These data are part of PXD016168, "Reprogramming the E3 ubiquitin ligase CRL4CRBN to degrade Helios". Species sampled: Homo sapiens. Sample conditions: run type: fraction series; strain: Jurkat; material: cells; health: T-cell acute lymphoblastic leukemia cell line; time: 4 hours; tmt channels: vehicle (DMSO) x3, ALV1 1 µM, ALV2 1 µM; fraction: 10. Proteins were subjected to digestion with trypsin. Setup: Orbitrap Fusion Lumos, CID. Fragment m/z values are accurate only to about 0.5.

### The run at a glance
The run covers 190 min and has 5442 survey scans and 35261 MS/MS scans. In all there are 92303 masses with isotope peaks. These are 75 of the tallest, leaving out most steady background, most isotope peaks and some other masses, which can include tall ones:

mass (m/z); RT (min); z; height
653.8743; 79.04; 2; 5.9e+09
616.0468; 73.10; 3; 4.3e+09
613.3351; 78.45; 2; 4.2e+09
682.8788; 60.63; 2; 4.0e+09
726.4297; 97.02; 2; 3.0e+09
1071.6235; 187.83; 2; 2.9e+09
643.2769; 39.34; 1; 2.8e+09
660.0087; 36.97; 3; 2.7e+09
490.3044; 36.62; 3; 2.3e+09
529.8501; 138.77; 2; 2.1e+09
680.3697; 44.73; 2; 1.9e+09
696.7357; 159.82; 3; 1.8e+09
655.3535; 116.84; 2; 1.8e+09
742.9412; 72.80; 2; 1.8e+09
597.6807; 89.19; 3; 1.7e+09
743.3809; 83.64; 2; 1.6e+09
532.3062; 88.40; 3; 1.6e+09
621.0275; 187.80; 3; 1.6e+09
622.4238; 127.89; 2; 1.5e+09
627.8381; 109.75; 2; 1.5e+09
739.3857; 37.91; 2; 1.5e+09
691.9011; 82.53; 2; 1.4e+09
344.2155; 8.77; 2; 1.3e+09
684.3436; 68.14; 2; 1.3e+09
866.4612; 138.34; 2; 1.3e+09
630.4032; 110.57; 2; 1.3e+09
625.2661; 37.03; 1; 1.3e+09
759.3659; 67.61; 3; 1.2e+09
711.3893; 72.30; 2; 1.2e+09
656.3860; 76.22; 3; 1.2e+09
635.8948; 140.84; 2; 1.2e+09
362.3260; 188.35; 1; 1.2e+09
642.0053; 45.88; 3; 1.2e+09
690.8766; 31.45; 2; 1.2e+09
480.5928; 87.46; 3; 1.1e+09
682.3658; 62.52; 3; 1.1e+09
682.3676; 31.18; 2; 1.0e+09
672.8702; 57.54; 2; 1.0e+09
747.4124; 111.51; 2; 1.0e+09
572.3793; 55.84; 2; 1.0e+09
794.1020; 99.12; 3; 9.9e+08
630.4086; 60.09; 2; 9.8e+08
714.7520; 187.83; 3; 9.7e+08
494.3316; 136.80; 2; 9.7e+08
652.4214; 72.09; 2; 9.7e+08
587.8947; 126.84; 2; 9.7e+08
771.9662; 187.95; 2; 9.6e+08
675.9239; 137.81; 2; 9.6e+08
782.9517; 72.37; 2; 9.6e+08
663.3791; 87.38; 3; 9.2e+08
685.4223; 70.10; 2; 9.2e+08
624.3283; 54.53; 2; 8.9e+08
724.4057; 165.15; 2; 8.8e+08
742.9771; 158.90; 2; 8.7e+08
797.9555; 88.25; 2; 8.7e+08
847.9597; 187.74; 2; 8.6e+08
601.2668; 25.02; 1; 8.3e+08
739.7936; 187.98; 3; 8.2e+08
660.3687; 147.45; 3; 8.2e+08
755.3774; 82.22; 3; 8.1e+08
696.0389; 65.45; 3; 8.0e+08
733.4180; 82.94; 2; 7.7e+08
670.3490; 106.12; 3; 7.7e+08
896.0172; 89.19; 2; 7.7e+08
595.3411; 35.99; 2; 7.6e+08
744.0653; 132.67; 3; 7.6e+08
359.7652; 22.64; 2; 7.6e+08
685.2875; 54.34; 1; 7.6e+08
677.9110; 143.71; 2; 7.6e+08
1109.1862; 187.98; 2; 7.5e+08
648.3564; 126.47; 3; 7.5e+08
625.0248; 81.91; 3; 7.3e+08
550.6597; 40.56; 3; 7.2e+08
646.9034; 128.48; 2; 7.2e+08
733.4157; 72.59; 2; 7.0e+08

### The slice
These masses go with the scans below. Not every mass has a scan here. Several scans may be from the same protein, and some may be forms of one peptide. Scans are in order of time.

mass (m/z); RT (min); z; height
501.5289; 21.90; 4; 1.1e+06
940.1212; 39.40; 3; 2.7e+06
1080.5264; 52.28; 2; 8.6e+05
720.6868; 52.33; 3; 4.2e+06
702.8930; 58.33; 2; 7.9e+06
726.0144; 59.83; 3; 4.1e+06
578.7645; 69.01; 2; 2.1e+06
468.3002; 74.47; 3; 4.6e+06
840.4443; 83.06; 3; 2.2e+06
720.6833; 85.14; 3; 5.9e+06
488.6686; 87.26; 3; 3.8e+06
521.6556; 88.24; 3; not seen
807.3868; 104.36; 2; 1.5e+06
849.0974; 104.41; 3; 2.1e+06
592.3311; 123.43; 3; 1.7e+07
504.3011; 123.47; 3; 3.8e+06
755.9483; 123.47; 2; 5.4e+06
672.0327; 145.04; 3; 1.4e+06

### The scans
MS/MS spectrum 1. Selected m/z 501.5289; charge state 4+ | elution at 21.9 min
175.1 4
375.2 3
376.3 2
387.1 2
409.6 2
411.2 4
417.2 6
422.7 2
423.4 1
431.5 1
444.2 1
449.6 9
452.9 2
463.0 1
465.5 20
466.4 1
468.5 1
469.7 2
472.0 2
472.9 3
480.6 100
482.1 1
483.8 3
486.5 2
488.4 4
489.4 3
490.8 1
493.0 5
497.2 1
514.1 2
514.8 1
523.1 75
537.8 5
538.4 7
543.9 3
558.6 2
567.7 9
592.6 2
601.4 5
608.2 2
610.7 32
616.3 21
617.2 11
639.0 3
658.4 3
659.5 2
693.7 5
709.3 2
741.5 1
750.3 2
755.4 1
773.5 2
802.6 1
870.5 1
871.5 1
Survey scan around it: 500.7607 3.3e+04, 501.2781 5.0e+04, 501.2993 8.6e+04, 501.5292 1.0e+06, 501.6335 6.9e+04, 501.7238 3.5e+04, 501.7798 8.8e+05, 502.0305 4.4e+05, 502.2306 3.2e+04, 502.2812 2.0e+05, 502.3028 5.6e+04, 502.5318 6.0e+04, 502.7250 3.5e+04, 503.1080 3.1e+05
Ranking: {"(tmt)-K(tmt)QEDDRDGLLAER": "firm"}
Ion assignments:
175.1	y(1) +R
375.2	y(3) +AE
488.4	y(4) +L
601.4	y(5) +L
658.4	y(6) +G
773.5	y(7) +D
465.5	y(8) 2+ +R
523.1	y(9) 2+ +D
480.6	b(4) 2+
616.3	b(6) 2+ +DR
449.6	b(7) 3+ +D
567.7	b(11) 3+
610.7	b(12) 3+ +E

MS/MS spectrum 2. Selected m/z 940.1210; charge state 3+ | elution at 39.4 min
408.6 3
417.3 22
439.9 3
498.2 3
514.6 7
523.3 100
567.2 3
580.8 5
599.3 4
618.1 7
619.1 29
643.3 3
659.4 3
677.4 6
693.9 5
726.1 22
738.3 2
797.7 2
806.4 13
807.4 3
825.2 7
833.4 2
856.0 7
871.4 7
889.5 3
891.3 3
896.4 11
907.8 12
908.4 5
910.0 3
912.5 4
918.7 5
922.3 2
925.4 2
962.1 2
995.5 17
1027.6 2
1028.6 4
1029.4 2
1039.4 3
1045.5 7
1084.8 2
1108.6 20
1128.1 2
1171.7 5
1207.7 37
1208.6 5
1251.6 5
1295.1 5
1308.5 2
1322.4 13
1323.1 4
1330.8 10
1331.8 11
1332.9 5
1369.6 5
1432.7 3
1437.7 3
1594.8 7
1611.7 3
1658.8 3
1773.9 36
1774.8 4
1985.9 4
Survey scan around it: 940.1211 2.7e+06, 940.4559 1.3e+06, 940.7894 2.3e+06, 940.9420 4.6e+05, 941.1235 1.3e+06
Ranking: {"(tmt)-SC(cam)SSSSAVIVPQPEDPDRANTSER": "firm"}
Ion assignments:
677.4	y(6)
833.4	y(7) +R
417.3	y(7) 2+
1045.5	y(9) +PD
523.3	y(9) 2+
580.8	y(10) 2+ +D
693.9	y(12) 2+ +PE
1611.7	y(14) +PQ
806.4	y(14) 2+
856.0	y(15) 2+ +V
912.5	y(16) 2+ +I
962.1	y(17) 2+ +V
1084.8	y(20) 2+ +SSA
1128.1	y(21) 2+ +S
1171.7	y(22) 2+ +S
1251.6	y(23) 2+ +C(cam)
738.3	b(5)
896.4	b(7) +SA
995.5	b(8) +V
1108.6	b(9) +I
1207.7	b(10) +V
1432.7	b(12) +PQ
1658.8	b(14) +PE
1773.9	b(15) +D
1985.9	b(17) +PD
1322.4	b(23) 2+
659.4	y(6)-H2O
1028.6	y(9)-NH3
1594.8	y(14)-NH3
1208.6	b(10) 13C
1774.8	b(15) 13C

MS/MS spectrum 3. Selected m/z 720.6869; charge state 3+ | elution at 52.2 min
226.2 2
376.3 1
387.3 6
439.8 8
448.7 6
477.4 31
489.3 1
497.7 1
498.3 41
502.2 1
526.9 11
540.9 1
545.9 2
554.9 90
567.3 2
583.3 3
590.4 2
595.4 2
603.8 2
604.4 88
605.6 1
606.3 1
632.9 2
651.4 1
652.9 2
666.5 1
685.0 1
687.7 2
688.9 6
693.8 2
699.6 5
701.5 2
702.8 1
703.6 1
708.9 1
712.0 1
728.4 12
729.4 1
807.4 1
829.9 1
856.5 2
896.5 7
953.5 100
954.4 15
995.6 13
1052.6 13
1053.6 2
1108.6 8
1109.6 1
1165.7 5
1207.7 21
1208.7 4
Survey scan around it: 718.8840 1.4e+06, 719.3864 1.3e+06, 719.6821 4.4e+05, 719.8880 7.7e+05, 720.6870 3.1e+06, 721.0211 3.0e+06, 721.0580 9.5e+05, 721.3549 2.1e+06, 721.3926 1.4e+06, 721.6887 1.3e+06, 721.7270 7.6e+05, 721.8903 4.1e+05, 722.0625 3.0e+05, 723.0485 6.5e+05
Against scan 2, the neutral mass is about 658.30 Da lighter. The peaks in common include scan 2's b(7), b(8), b(9) and b(10). Moved by the same mass, divided by the ion's charge: that scan's y(9) to 387.3 (y(3) here), y(14) to 953.5 (y(8) here), y(15) 2+ to 526.9 (y(9) 2+ here), y(16) 2+ to 583.3 (y(10) 2+ here), y(17) 2+ to 632.9 (y(11) 2+ here).
Ranking: {"(tmt)-SC(cam)SSSSAVIVPQPEDPDR": "firm"}
Ion assignments:
387.3	y(3) +PDR
728.4	y(6) +PED
856.5	y(7) +Q
953.5	y(8) +P
1052.6	y(9) +V
526.9	y(9) 2+
1165.7	y(10) +I
583.3	y(10) 2+
632.9	y(11) 2+ +V
477.4	b(2) +(tmt)-SC(cam)
896.5	b(7)
448.7	b(7) 2+
995.6	b(8) +V
498.3	b(8) 2+
1108.6	b(9) +I
554.9	b(9) 2+
1207.7	b(10) +V
604.4	b(10) 2+
652.9	b(11) 2+ +P
439.8	b(7)-H2O 2+
545.9	b(9)-H2O 2+
729.4	y(6) 13C
954.4	y(8) 13C
1053.6	y(9) 13C
1109.6	b(9) 13C
1208.7	b(10) 13C

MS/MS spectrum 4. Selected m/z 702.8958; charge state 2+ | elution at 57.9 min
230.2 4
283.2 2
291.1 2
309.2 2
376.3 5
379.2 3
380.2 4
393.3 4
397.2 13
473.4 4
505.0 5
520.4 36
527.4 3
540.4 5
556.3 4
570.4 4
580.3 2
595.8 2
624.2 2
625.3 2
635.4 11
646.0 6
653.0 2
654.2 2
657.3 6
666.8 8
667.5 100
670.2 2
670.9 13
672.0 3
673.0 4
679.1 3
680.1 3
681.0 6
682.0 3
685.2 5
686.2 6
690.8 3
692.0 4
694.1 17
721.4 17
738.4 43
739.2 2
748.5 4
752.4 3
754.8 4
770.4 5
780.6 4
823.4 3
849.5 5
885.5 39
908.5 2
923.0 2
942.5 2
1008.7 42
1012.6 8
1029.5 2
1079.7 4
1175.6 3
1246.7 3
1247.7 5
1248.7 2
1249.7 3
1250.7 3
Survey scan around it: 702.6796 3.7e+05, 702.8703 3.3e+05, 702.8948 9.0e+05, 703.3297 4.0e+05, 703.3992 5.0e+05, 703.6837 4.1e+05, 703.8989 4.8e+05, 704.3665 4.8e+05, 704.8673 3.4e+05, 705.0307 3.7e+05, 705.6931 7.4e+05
Ranking: {"NPNAPMLPPPK(tmt)": "firm"}
Ion assignments:
376.3	y(1) +K(tmt)
473.4	y(2) +P
570.4	y(3) +P
667.5	y(4) +P
780.6	y(5) +L
1008.7	y(7) +PM
505.0	y(7) 2+
1079.7	y(8) +A
540.4	y(8) 2+
646.0	y(10) 2+ +PN
397.2	b(4)
625.3	b(6) +PM
738.4	b(7) +L
1029.5	b(10) +PPP
309.2	b(3)-NH3
379.2	b(4)-H2O
380.2	b(4)-NH3
721.4	b(7)-NH3
1012.6	b(10)-NH3
694.1	precursor-H2O 2+
739.2	b(7) 13C

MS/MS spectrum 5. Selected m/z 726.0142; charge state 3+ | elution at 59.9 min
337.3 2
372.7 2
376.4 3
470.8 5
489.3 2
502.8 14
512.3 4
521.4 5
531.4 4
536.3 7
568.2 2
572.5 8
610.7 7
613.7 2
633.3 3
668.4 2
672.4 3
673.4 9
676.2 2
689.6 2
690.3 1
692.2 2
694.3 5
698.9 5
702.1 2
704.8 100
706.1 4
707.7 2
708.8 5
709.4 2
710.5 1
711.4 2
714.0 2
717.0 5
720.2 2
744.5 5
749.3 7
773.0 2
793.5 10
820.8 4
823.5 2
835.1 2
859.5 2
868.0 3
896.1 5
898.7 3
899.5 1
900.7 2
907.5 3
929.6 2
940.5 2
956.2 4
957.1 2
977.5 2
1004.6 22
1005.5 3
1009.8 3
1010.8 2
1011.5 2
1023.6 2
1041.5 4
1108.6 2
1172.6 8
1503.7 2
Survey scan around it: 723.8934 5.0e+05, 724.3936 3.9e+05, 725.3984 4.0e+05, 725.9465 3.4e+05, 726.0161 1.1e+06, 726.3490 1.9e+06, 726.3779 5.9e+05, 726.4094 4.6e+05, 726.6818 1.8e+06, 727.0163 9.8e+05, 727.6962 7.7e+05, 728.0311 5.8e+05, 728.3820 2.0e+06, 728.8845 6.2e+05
Ranking: {"(tmt)-GEDYVM(ox)TMPYAHC(cam)K(tmt)": "firm"}
Ion assignments:
376.4	y(1) +K(tmt)
536.3	y(2) +C(cam)
673.4	y(3) +H
337.3	y(3) 2+
744.5	y(4) +A
907.5	y(5) +Y
1004.6	y(6) +P
502.8	y(6) 2+
823.5	y(11) 2+
531.4	b(3) +(tmt)-GED
694.3	b(4) +Y
793.5	b(5) +V
940.5	b(6) +M(ox)
1041.5	b(7) +T
521.4	b(7) 2+
1172.6	b(8) +M
717.0	b(10) 2+ +PY
1503.7	b(11) +A
1023.6	b(7)-H2O
512.3	b(7)-H2O 2+
1005.5	y(6) 13C

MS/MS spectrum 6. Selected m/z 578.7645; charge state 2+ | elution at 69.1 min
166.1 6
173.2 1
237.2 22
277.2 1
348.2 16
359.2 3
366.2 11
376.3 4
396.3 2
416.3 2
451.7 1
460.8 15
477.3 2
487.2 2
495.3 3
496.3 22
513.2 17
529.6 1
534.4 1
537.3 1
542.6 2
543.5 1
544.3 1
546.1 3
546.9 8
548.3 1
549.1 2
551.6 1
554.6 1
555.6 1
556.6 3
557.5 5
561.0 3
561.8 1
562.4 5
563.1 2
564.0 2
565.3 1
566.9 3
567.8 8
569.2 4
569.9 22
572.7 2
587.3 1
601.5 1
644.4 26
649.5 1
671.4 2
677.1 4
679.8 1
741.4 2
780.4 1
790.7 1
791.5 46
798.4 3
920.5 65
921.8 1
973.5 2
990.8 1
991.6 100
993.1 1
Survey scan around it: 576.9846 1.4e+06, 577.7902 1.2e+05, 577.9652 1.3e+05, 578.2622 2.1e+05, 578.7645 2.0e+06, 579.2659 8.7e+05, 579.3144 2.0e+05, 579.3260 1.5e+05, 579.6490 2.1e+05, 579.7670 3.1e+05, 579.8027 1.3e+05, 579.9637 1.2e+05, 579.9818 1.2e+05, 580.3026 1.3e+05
Ranking: {"(tmt)-EGPMFEAM(ox)": "firm"}
Ion assignments:
166.1	y(1) +M(ox)
237.2	y(2) +A
366.2	y(3) +E
513.2	y(4) +F
798.4	y(7) +GPM
359.2	b(1) +(tmt)-E
644.4	b(4) +GPM
791.5	b(5) +F
920.5	b(6) +E
991.6	b(7) +A
348.2	y(3)-H2O
973.5	b(7)-H2O
569.9	precursor-H2O 2+

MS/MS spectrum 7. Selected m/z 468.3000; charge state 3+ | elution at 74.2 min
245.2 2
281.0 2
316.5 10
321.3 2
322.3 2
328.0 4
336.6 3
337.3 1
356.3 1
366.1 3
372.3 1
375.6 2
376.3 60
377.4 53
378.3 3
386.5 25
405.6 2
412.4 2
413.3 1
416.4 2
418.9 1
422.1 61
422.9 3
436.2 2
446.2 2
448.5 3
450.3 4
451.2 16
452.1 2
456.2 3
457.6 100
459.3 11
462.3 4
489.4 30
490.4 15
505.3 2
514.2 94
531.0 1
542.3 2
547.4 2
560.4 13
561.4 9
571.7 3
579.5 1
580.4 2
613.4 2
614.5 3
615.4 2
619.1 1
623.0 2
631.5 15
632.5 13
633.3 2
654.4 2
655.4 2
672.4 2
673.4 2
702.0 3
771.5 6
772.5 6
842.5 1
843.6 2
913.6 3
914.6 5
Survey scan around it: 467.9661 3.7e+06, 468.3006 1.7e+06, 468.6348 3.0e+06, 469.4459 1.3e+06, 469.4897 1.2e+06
Ranking: {"(tmt)-VNQTVAALK(tmt) as its M+1 isotope": "firm"}
Ion assignments:
376.3	y(1) +K(tmt)
489.4	y(2) +L
560.4	y(3) +A
631.5	y(4) +A
316.5	y(4) 2+
672.4	b(4)
771.5	b(5) +V
386.5	b(5) 2+
422.1	b(6) 2+ +A
913.6	b(7) +A
457.6	b(7) 2+
514.2	b(8) 2+ +L
614.5	y(4)-NH3

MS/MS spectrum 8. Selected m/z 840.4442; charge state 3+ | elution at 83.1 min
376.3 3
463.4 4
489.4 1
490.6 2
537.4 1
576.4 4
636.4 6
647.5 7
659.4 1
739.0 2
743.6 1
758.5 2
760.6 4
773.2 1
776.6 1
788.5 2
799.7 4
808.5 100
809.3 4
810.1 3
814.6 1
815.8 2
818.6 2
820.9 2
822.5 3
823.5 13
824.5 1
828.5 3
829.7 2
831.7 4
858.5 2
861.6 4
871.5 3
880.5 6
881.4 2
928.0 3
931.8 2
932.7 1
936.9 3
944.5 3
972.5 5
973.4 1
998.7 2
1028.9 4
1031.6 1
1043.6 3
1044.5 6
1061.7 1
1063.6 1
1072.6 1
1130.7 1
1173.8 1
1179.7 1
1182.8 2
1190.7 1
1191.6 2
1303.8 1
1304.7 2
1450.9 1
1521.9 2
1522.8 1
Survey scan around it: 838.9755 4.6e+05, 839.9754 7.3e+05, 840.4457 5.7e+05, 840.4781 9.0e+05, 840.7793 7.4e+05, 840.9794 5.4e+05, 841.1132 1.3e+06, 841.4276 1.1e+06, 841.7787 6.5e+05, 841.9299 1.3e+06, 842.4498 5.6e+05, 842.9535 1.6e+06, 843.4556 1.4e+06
Ranking: {"(tmt)-DISNVGEVSC(cam)GSSHTIALSK(tmt)": "firm"}
Ion assignments:
376.3	y(1) +K(tmt)
463.4	y(2) +S
576.4	y(3) +L
647.5	y(4) +A
760.6	y(5) +I
861.6	y(6) +T
739.0	y(12) 2+
758.5	b(5)
944.5	b(7) +GE
1043.6	b(8) +V
1521.9	b(13)
880.5	b(15) 2+ +HT
936.9	b(16) 2+ +I
972.5	b(17) 2+ +A
1028.9	b(18) 2+ +L
820.9	b(14)-H2O 2+
871.5	b(15)-H2O 2+
928.0	b(16)-H2O 2+
1522.8	b(13) 13C

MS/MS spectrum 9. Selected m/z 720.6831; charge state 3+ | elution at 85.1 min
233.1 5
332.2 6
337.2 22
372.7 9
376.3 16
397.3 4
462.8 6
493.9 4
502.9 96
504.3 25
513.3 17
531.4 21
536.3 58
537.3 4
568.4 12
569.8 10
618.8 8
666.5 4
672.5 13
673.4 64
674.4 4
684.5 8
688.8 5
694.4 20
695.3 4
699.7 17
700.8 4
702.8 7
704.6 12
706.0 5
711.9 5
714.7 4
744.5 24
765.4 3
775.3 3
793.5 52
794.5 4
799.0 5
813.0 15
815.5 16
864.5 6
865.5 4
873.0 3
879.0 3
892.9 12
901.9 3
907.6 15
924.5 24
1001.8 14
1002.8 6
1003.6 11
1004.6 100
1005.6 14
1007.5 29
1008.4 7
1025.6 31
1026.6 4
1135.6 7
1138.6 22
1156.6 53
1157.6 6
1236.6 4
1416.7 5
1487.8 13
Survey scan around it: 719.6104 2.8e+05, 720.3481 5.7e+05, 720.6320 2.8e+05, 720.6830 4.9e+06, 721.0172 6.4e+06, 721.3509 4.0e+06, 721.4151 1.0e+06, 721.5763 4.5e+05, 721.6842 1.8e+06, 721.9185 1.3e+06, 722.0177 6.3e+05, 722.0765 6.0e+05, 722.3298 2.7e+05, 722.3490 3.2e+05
Relative to scan 5, this peptide measures about 15.99 Da lighter. Shared peaks include scan 5's y(1), y(2), y(3), y(3) 2+, y(4), y(5), y(6) and y(6) 2+. Shifted by that mass, divided by the ion's charge: that scan's b(6) to 924.5, b(7) to 1025.6, b(8) to 1156.6, b(11) to 1487.8, y(11) 2+ to 815.5.
Ranking: {"(tmt)-GEDYVMTMPYAHC(cam)K(tmt)": "firm"}
Ion assignments:
376.3	y(1) +K(tmt)
536.3	y(2) +C(cam)
673.4	y(3) +H
337.2	y(3) 2+
744.5	y(4) +A
907.6	y(5) +Y
1004.6	y(6) +P
502.9	y(6) 2+
1135.6	y(7) +M
568.4	y(7) 2+
1236.6	y(8) +T
684.5	y(9) 2+ +M
815.5	y(11) 2+ +YV
873.0	y(12) 2+ +D
531.4	b(3) +(tmt)-GED
694.4	b(4) +Y
793.5	b(5) +V
924.5	b(6) +M
1025.6	b(7) +T
1156.6	b(8) +M
1416.7	b(10) +PY
1487.8	b(11) +A
813.0	b(12) 2+ +H
892.9	b(13) 2+ +C(cam)
1007.5	b(7)-H2O
504.3	b(7)-H2O 2+
1138.6	b(8)-H2O
569.8	b(8)-H2O 2+
666.5	a(4)
513.3	b(3)-H2O or b(7) 2+
537.3	y(2) 13C
674.4	y(3) 13C
695.3	b(4) 13C
794.5	b(5) 13C
1005.6	y(6) 13C
1008.4	b(7)-H2O 13C
1026.6	b(7) 13C
1157.6	b(8) 13C

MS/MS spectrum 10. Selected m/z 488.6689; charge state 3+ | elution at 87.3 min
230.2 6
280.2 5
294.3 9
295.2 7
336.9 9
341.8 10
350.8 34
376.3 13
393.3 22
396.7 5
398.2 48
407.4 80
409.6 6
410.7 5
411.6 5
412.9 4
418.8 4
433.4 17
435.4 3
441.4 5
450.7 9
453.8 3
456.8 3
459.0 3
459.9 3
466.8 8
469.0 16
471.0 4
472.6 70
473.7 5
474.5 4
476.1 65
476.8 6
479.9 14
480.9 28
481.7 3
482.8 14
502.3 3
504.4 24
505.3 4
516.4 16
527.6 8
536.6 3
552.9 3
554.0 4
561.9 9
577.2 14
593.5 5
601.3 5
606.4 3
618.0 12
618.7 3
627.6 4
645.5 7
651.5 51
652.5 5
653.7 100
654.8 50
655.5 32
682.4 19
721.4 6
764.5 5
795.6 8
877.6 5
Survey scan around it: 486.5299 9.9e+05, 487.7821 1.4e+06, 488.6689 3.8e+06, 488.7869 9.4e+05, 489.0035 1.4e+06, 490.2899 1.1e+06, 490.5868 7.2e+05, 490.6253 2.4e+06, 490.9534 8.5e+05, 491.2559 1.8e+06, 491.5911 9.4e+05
Ranking: {"(tmt)-K(tmt)IIGAFK(tmt)": "good"}
Ion assignments:
376.3	y(1) +K(tmt)
651.5	y(4) +GAF
764.5	y(5) +I
877.6	y(6) +I
294.3	b(1) 2+ +(tmt)-K(tmt)
350.8	b(2) 2+ +I
407.4	b(3) 2+ +I
682.4	b(2)-H2O
795.6	b(3)-H2O
482.8	precursor-H2O 3+
652.5	y(4) 13C

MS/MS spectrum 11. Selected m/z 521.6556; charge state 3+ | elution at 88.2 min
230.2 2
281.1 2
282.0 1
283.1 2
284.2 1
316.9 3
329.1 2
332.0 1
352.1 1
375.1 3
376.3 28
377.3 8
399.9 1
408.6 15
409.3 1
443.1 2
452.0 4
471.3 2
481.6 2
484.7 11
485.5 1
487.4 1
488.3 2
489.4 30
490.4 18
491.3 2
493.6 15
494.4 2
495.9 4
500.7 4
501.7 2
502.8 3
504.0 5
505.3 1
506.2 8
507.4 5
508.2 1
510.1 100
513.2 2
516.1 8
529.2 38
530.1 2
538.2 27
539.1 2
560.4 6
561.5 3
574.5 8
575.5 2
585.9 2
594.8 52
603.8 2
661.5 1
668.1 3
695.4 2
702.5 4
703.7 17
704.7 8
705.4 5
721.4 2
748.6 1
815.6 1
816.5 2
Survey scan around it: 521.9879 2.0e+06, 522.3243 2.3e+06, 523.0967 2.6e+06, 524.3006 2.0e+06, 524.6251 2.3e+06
Ranking: {"(tmt)-TGVSQLSTALK(tmt)": "good"}
Ion assignments:
376.3	y(1) +K(tmt)
489.4	y(2) +L
560.4	y(3) +A
574.5	b(4)
702.5	b(5) +Q
408.6	b(6) 2+ +L
538.2	b(9) 2+ +STA
594.8	b(10) 2+ +L
493.6	b(8)-H2O 2+
377.3	y(1) 13C
561.5	y(3) 13C
575.5	b(4) 13C

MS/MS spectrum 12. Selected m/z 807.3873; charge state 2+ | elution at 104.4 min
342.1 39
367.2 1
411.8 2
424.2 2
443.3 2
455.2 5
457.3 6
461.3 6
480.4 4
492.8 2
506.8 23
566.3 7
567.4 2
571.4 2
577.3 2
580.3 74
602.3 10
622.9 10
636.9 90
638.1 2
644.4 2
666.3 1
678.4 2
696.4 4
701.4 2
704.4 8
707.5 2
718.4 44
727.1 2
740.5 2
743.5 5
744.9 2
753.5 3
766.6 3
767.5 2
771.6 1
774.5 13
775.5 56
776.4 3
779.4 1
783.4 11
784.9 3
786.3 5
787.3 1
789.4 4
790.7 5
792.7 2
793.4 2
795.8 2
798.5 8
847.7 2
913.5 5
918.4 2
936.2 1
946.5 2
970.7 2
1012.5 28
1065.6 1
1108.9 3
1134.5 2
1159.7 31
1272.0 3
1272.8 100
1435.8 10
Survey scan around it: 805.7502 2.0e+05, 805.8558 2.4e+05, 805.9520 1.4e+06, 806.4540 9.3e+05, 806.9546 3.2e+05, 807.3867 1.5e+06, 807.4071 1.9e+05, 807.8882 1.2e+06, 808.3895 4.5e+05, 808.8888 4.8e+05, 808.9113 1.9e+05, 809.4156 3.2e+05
Ranking: {"(tmt)-HISEGC(cam)VFIYC(cam)": "firm"}
Ion assignments:
342.1	y(2) +YC(cam)
455.2	y(3) +I
602.3	y(4) +F
701.4	y(5) +V
480.4	b(2) +(tmt)-HI
696.4	b(4) +SE
753.5	b(5) +G
913.5	b(6) +C(cam)
457.3	b(6) 2+
1012.5	b(7) +V
506.8	b(7) 2+
1159.7	b(8) +F
580.3	b(8) 2+
1272.8	b(9) +I
636.9	b(9) 2+
1435.8	b(10) +Y
718.4	b(10) 2+
798.5	precursor-H2O 2+

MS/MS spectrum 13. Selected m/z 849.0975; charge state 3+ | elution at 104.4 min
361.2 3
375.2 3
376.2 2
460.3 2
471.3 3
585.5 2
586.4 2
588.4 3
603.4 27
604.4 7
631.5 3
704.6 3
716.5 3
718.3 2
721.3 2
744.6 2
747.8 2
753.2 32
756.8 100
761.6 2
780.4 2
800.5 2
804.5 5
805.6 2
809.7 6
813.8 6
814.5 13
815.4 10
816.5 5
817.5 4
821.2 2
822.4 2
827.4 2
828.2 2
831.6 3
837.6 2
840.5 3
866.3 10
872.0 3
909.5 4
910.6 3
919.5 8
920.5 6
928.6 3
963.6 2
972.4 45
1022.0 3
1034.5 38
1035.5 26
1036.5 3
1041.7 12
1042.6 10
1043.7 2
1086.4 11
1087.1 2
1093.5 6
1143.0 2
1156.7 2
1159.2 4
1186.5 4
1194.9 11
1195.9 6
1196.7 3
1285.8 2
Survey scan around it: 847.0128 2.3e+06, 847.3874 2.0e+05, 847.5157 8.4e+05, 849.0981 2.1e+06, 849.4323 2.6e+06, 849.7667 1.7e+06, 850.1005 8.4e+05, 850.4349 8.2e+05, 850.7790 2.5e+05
Ranking: {"(tmt)-MVQSEDDARQDIIPDVEISR": "firm"}
Ion assignments:
375.2	y(3) +ISR
603.4	y(5) +VE
928.6	y(8) +IPD
1041.7	y(9) +I
1156.7	y(10) +D
756.8	y(13) 2+ +ARQ
361.2	b(1) +(tmt)-M
460.3	b(2) +V
588.4	b(3) +Q
804.5	b(5) +SE
919.5	b(6) +D
1034.5	b(7) +D
631.5	b(9) 2+ +AR
753.2	b(11) 2+ +QD
866.3	b(13) 2+ +II
972.4	b(15) 2+ +PD
1086.4	b(17) 2+ +VE
604.4	y(5) 13C
805.6	b(5) 13C
1035.5	b(7) 13C
1042.6	y(9) 13C

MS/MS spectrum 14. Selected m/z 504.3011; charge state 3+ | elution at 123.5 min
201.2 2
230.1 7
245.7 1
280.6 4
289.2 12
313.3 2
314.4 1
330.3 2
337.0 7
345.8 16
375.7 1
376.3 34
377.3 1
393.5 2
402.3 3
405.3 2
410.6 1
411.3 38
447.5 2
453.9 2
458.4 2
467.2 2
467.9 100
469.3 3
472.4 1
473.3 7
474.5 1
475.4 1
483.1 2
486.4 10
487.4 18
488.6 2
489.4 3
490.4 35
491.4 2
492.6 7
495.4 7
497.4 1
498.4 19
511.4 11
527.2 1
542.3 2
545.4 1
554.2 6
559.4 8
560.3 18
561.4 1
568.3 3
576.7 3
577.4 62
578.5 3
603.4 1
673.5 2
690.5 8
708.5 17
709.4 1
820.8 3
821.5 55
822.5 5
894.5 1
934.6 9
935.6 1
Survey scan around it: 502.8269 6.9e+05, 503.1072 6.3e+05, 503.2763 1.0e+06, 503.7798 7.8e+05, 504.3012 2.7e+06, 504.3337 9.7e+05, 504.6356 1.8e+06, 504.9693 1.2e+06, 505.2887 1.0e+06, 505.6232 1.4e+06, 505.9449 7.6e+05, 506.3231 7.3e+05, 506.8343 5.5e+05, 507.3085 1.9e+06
Ranking: {"(tmt)-DISYLISNK(tmt)": "firm"}
Ion assignments:
376.3	y(1) +K(tmt)
490.4	y(2) +N
577.4	y(3) +S
289.2	y(3) 2+
690.5	y(4) +I
708.5	b(4)
821.5	b(5) +L
411.3	b(5) 2+
934.6	b(6) +I
467.9	b(6) 2+
511.4	b(7) 2+ +S
568.3	b(8) 2+ +N
473.3	y(2)-NH3
560.3	y(3)-NH3
673.5	y(4)-NH3
345.8	y(4) 2+ or b(4)-H2O 2+
559.4	y(3)-H2O or b(8)-H2O 2+
498.4	precursor-H2O 3+
377.3	y(1) 13C
474.5	y(2)-NH3 13C
491.4	y(2) 13C
561.4	y(3)-NH3 13C
578.5	y(3) 13C
709.4	b(4) 13C
822.5	b(5) 13C
935.6	b(6) 13C

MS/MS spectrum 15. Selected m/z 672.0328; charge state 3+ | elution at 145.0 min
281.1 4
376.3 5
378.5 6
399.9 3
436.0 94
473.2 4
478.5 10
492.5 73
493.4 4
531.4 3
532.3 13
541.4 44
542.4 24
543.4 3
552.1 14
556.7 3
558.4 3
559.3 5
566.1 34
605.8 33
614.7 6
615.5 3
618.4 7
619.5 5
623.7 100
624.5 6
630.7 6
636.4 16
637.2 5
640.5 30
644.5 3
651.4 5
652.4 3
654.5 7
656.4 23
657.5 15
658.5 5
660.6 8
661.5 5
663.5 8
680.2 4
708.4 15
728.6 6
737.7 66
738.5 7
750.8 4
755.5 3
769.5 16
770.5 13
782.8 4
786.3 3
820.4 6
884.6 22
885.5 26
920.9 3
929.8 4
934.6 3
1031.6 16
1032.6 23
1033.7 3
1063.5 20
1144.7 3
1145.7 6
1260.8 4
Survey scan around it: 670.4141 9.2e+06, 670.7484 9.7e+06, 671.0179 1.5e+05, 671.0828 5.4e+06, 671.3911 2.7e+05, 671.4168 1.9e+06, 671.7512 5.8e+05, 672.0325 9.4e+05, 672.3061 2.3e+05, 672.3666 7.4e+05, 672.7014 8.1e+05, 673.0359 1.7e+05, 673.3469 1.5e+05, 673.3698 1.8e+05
Ranking: {"(tmt)-SLTSHDLFDIDPVVAR": "firm"}
Ion assignments:
541.4	y(5)
656.4	y(6) +D
769.5	y(7) +I
884.6	y(8) +D
1031.6	y(9) +F
1144.7	y(10) +L
531.4	b(3) +(tmt)-SLT
618.4	b(4) +S
755.5	b(5) +H
436.0	b(6) 2+ +D
492.5	b(7) 2+ +L
566.1	b(8) 2+ +F
623.7	b(9) 2+ +D
737.7	b(11) 2+ +ID

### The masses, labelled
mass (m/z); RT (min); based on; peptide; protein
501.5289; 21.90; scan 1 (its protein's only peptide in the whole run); (tmt)-K(tmt)QEDDRDGLLAER; TMEM106C (rests on one peptide)
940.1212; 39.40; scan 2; (tmt)-SC(cam)SSSSAVIVPQPEDPDRANTSER; TRIP12
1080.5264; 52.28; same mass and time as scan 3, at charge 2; (tmt)-SC(cam)SSSSAVIVPQPEDPDR; TRIP12
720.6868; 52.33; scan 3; (tmt)-SC(cam)SSSSAVIVPQPEDPDR; TRIP12
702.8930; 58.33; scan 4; NPNAPMLPPPK(tmt); U2SURP
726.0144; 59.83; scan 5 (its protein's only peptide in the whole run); (tmt)-GEDYVM(ox)TMPYAHC(cam)K(tmt); OSBPL8 (rests on one peptide)
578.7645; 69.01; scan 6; (tmt)-EGPMFEAM(ox); U2SURP
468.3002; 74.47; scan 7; (tmt)-VNQTVAALK(tmt) as its M+1 isotope; RNASEH2B
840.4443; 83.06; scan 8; (tmt)-DISNVGEVSC(cam)GSSHTIALSK(tmt); HERC1
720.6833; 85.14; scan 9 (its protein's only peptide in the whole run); (tmt)-GEDYVMTMPYAHC(cam)K(tmt); OSBPL8 (rests on one peptide)
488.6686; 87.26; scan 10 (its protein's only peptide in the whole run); (tmt)-K(tmt)IIGAFK(tmt); DNAH1 (rests on one peptide)
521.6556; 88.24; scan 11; (tmt)-TGVSQLSTALK(tmt); HERC1
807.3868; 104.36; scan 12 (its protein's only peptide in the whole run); (tmt)-HISEGC(cam)VFIYC(cam); TXNDC17 (rests on one peptide)
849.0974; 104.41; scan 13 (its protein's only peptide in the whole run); (tmt)-MVQSEDDARQDIIPDVEISR; MADD (rests on one peptide)
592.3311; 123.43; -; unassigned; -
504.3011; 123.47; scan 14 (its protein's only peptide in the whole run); (tmt)-DISYLISNK(tmt); DBF4 (rests on one peptide)
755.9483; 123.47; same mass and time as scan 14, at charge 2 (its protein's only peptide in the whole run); (tmt)-DISYLISNK(tmt); DBF4 (rests on one peptide)
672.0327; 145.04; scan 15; (tmt)-SLTSHDLFDIDPVVAR; TRIP12

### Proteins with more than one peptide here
- Scans 2, 3 and 15: 3 peptides of E3 ubiquitin-protein ligase TRIP12 (TRIP12, Q14669). These scans cover residues 34-57 and 1732-1747 of its 1992 residues.
- Scans 4 and 6: 2 peptides of U2 snRNP-associated SURP motif-containing protein (U2SURP, O15042). These scans cover residues 393-403 and 441-448 of its 1029 residues.
- Scans 8 and 11: 2 peptides of Probable E3 ubiquitin-protein ligase HERC1 (HERC1, Q15751). These scans cover residues 559-578 and 1802-1812 of its 4861 residues.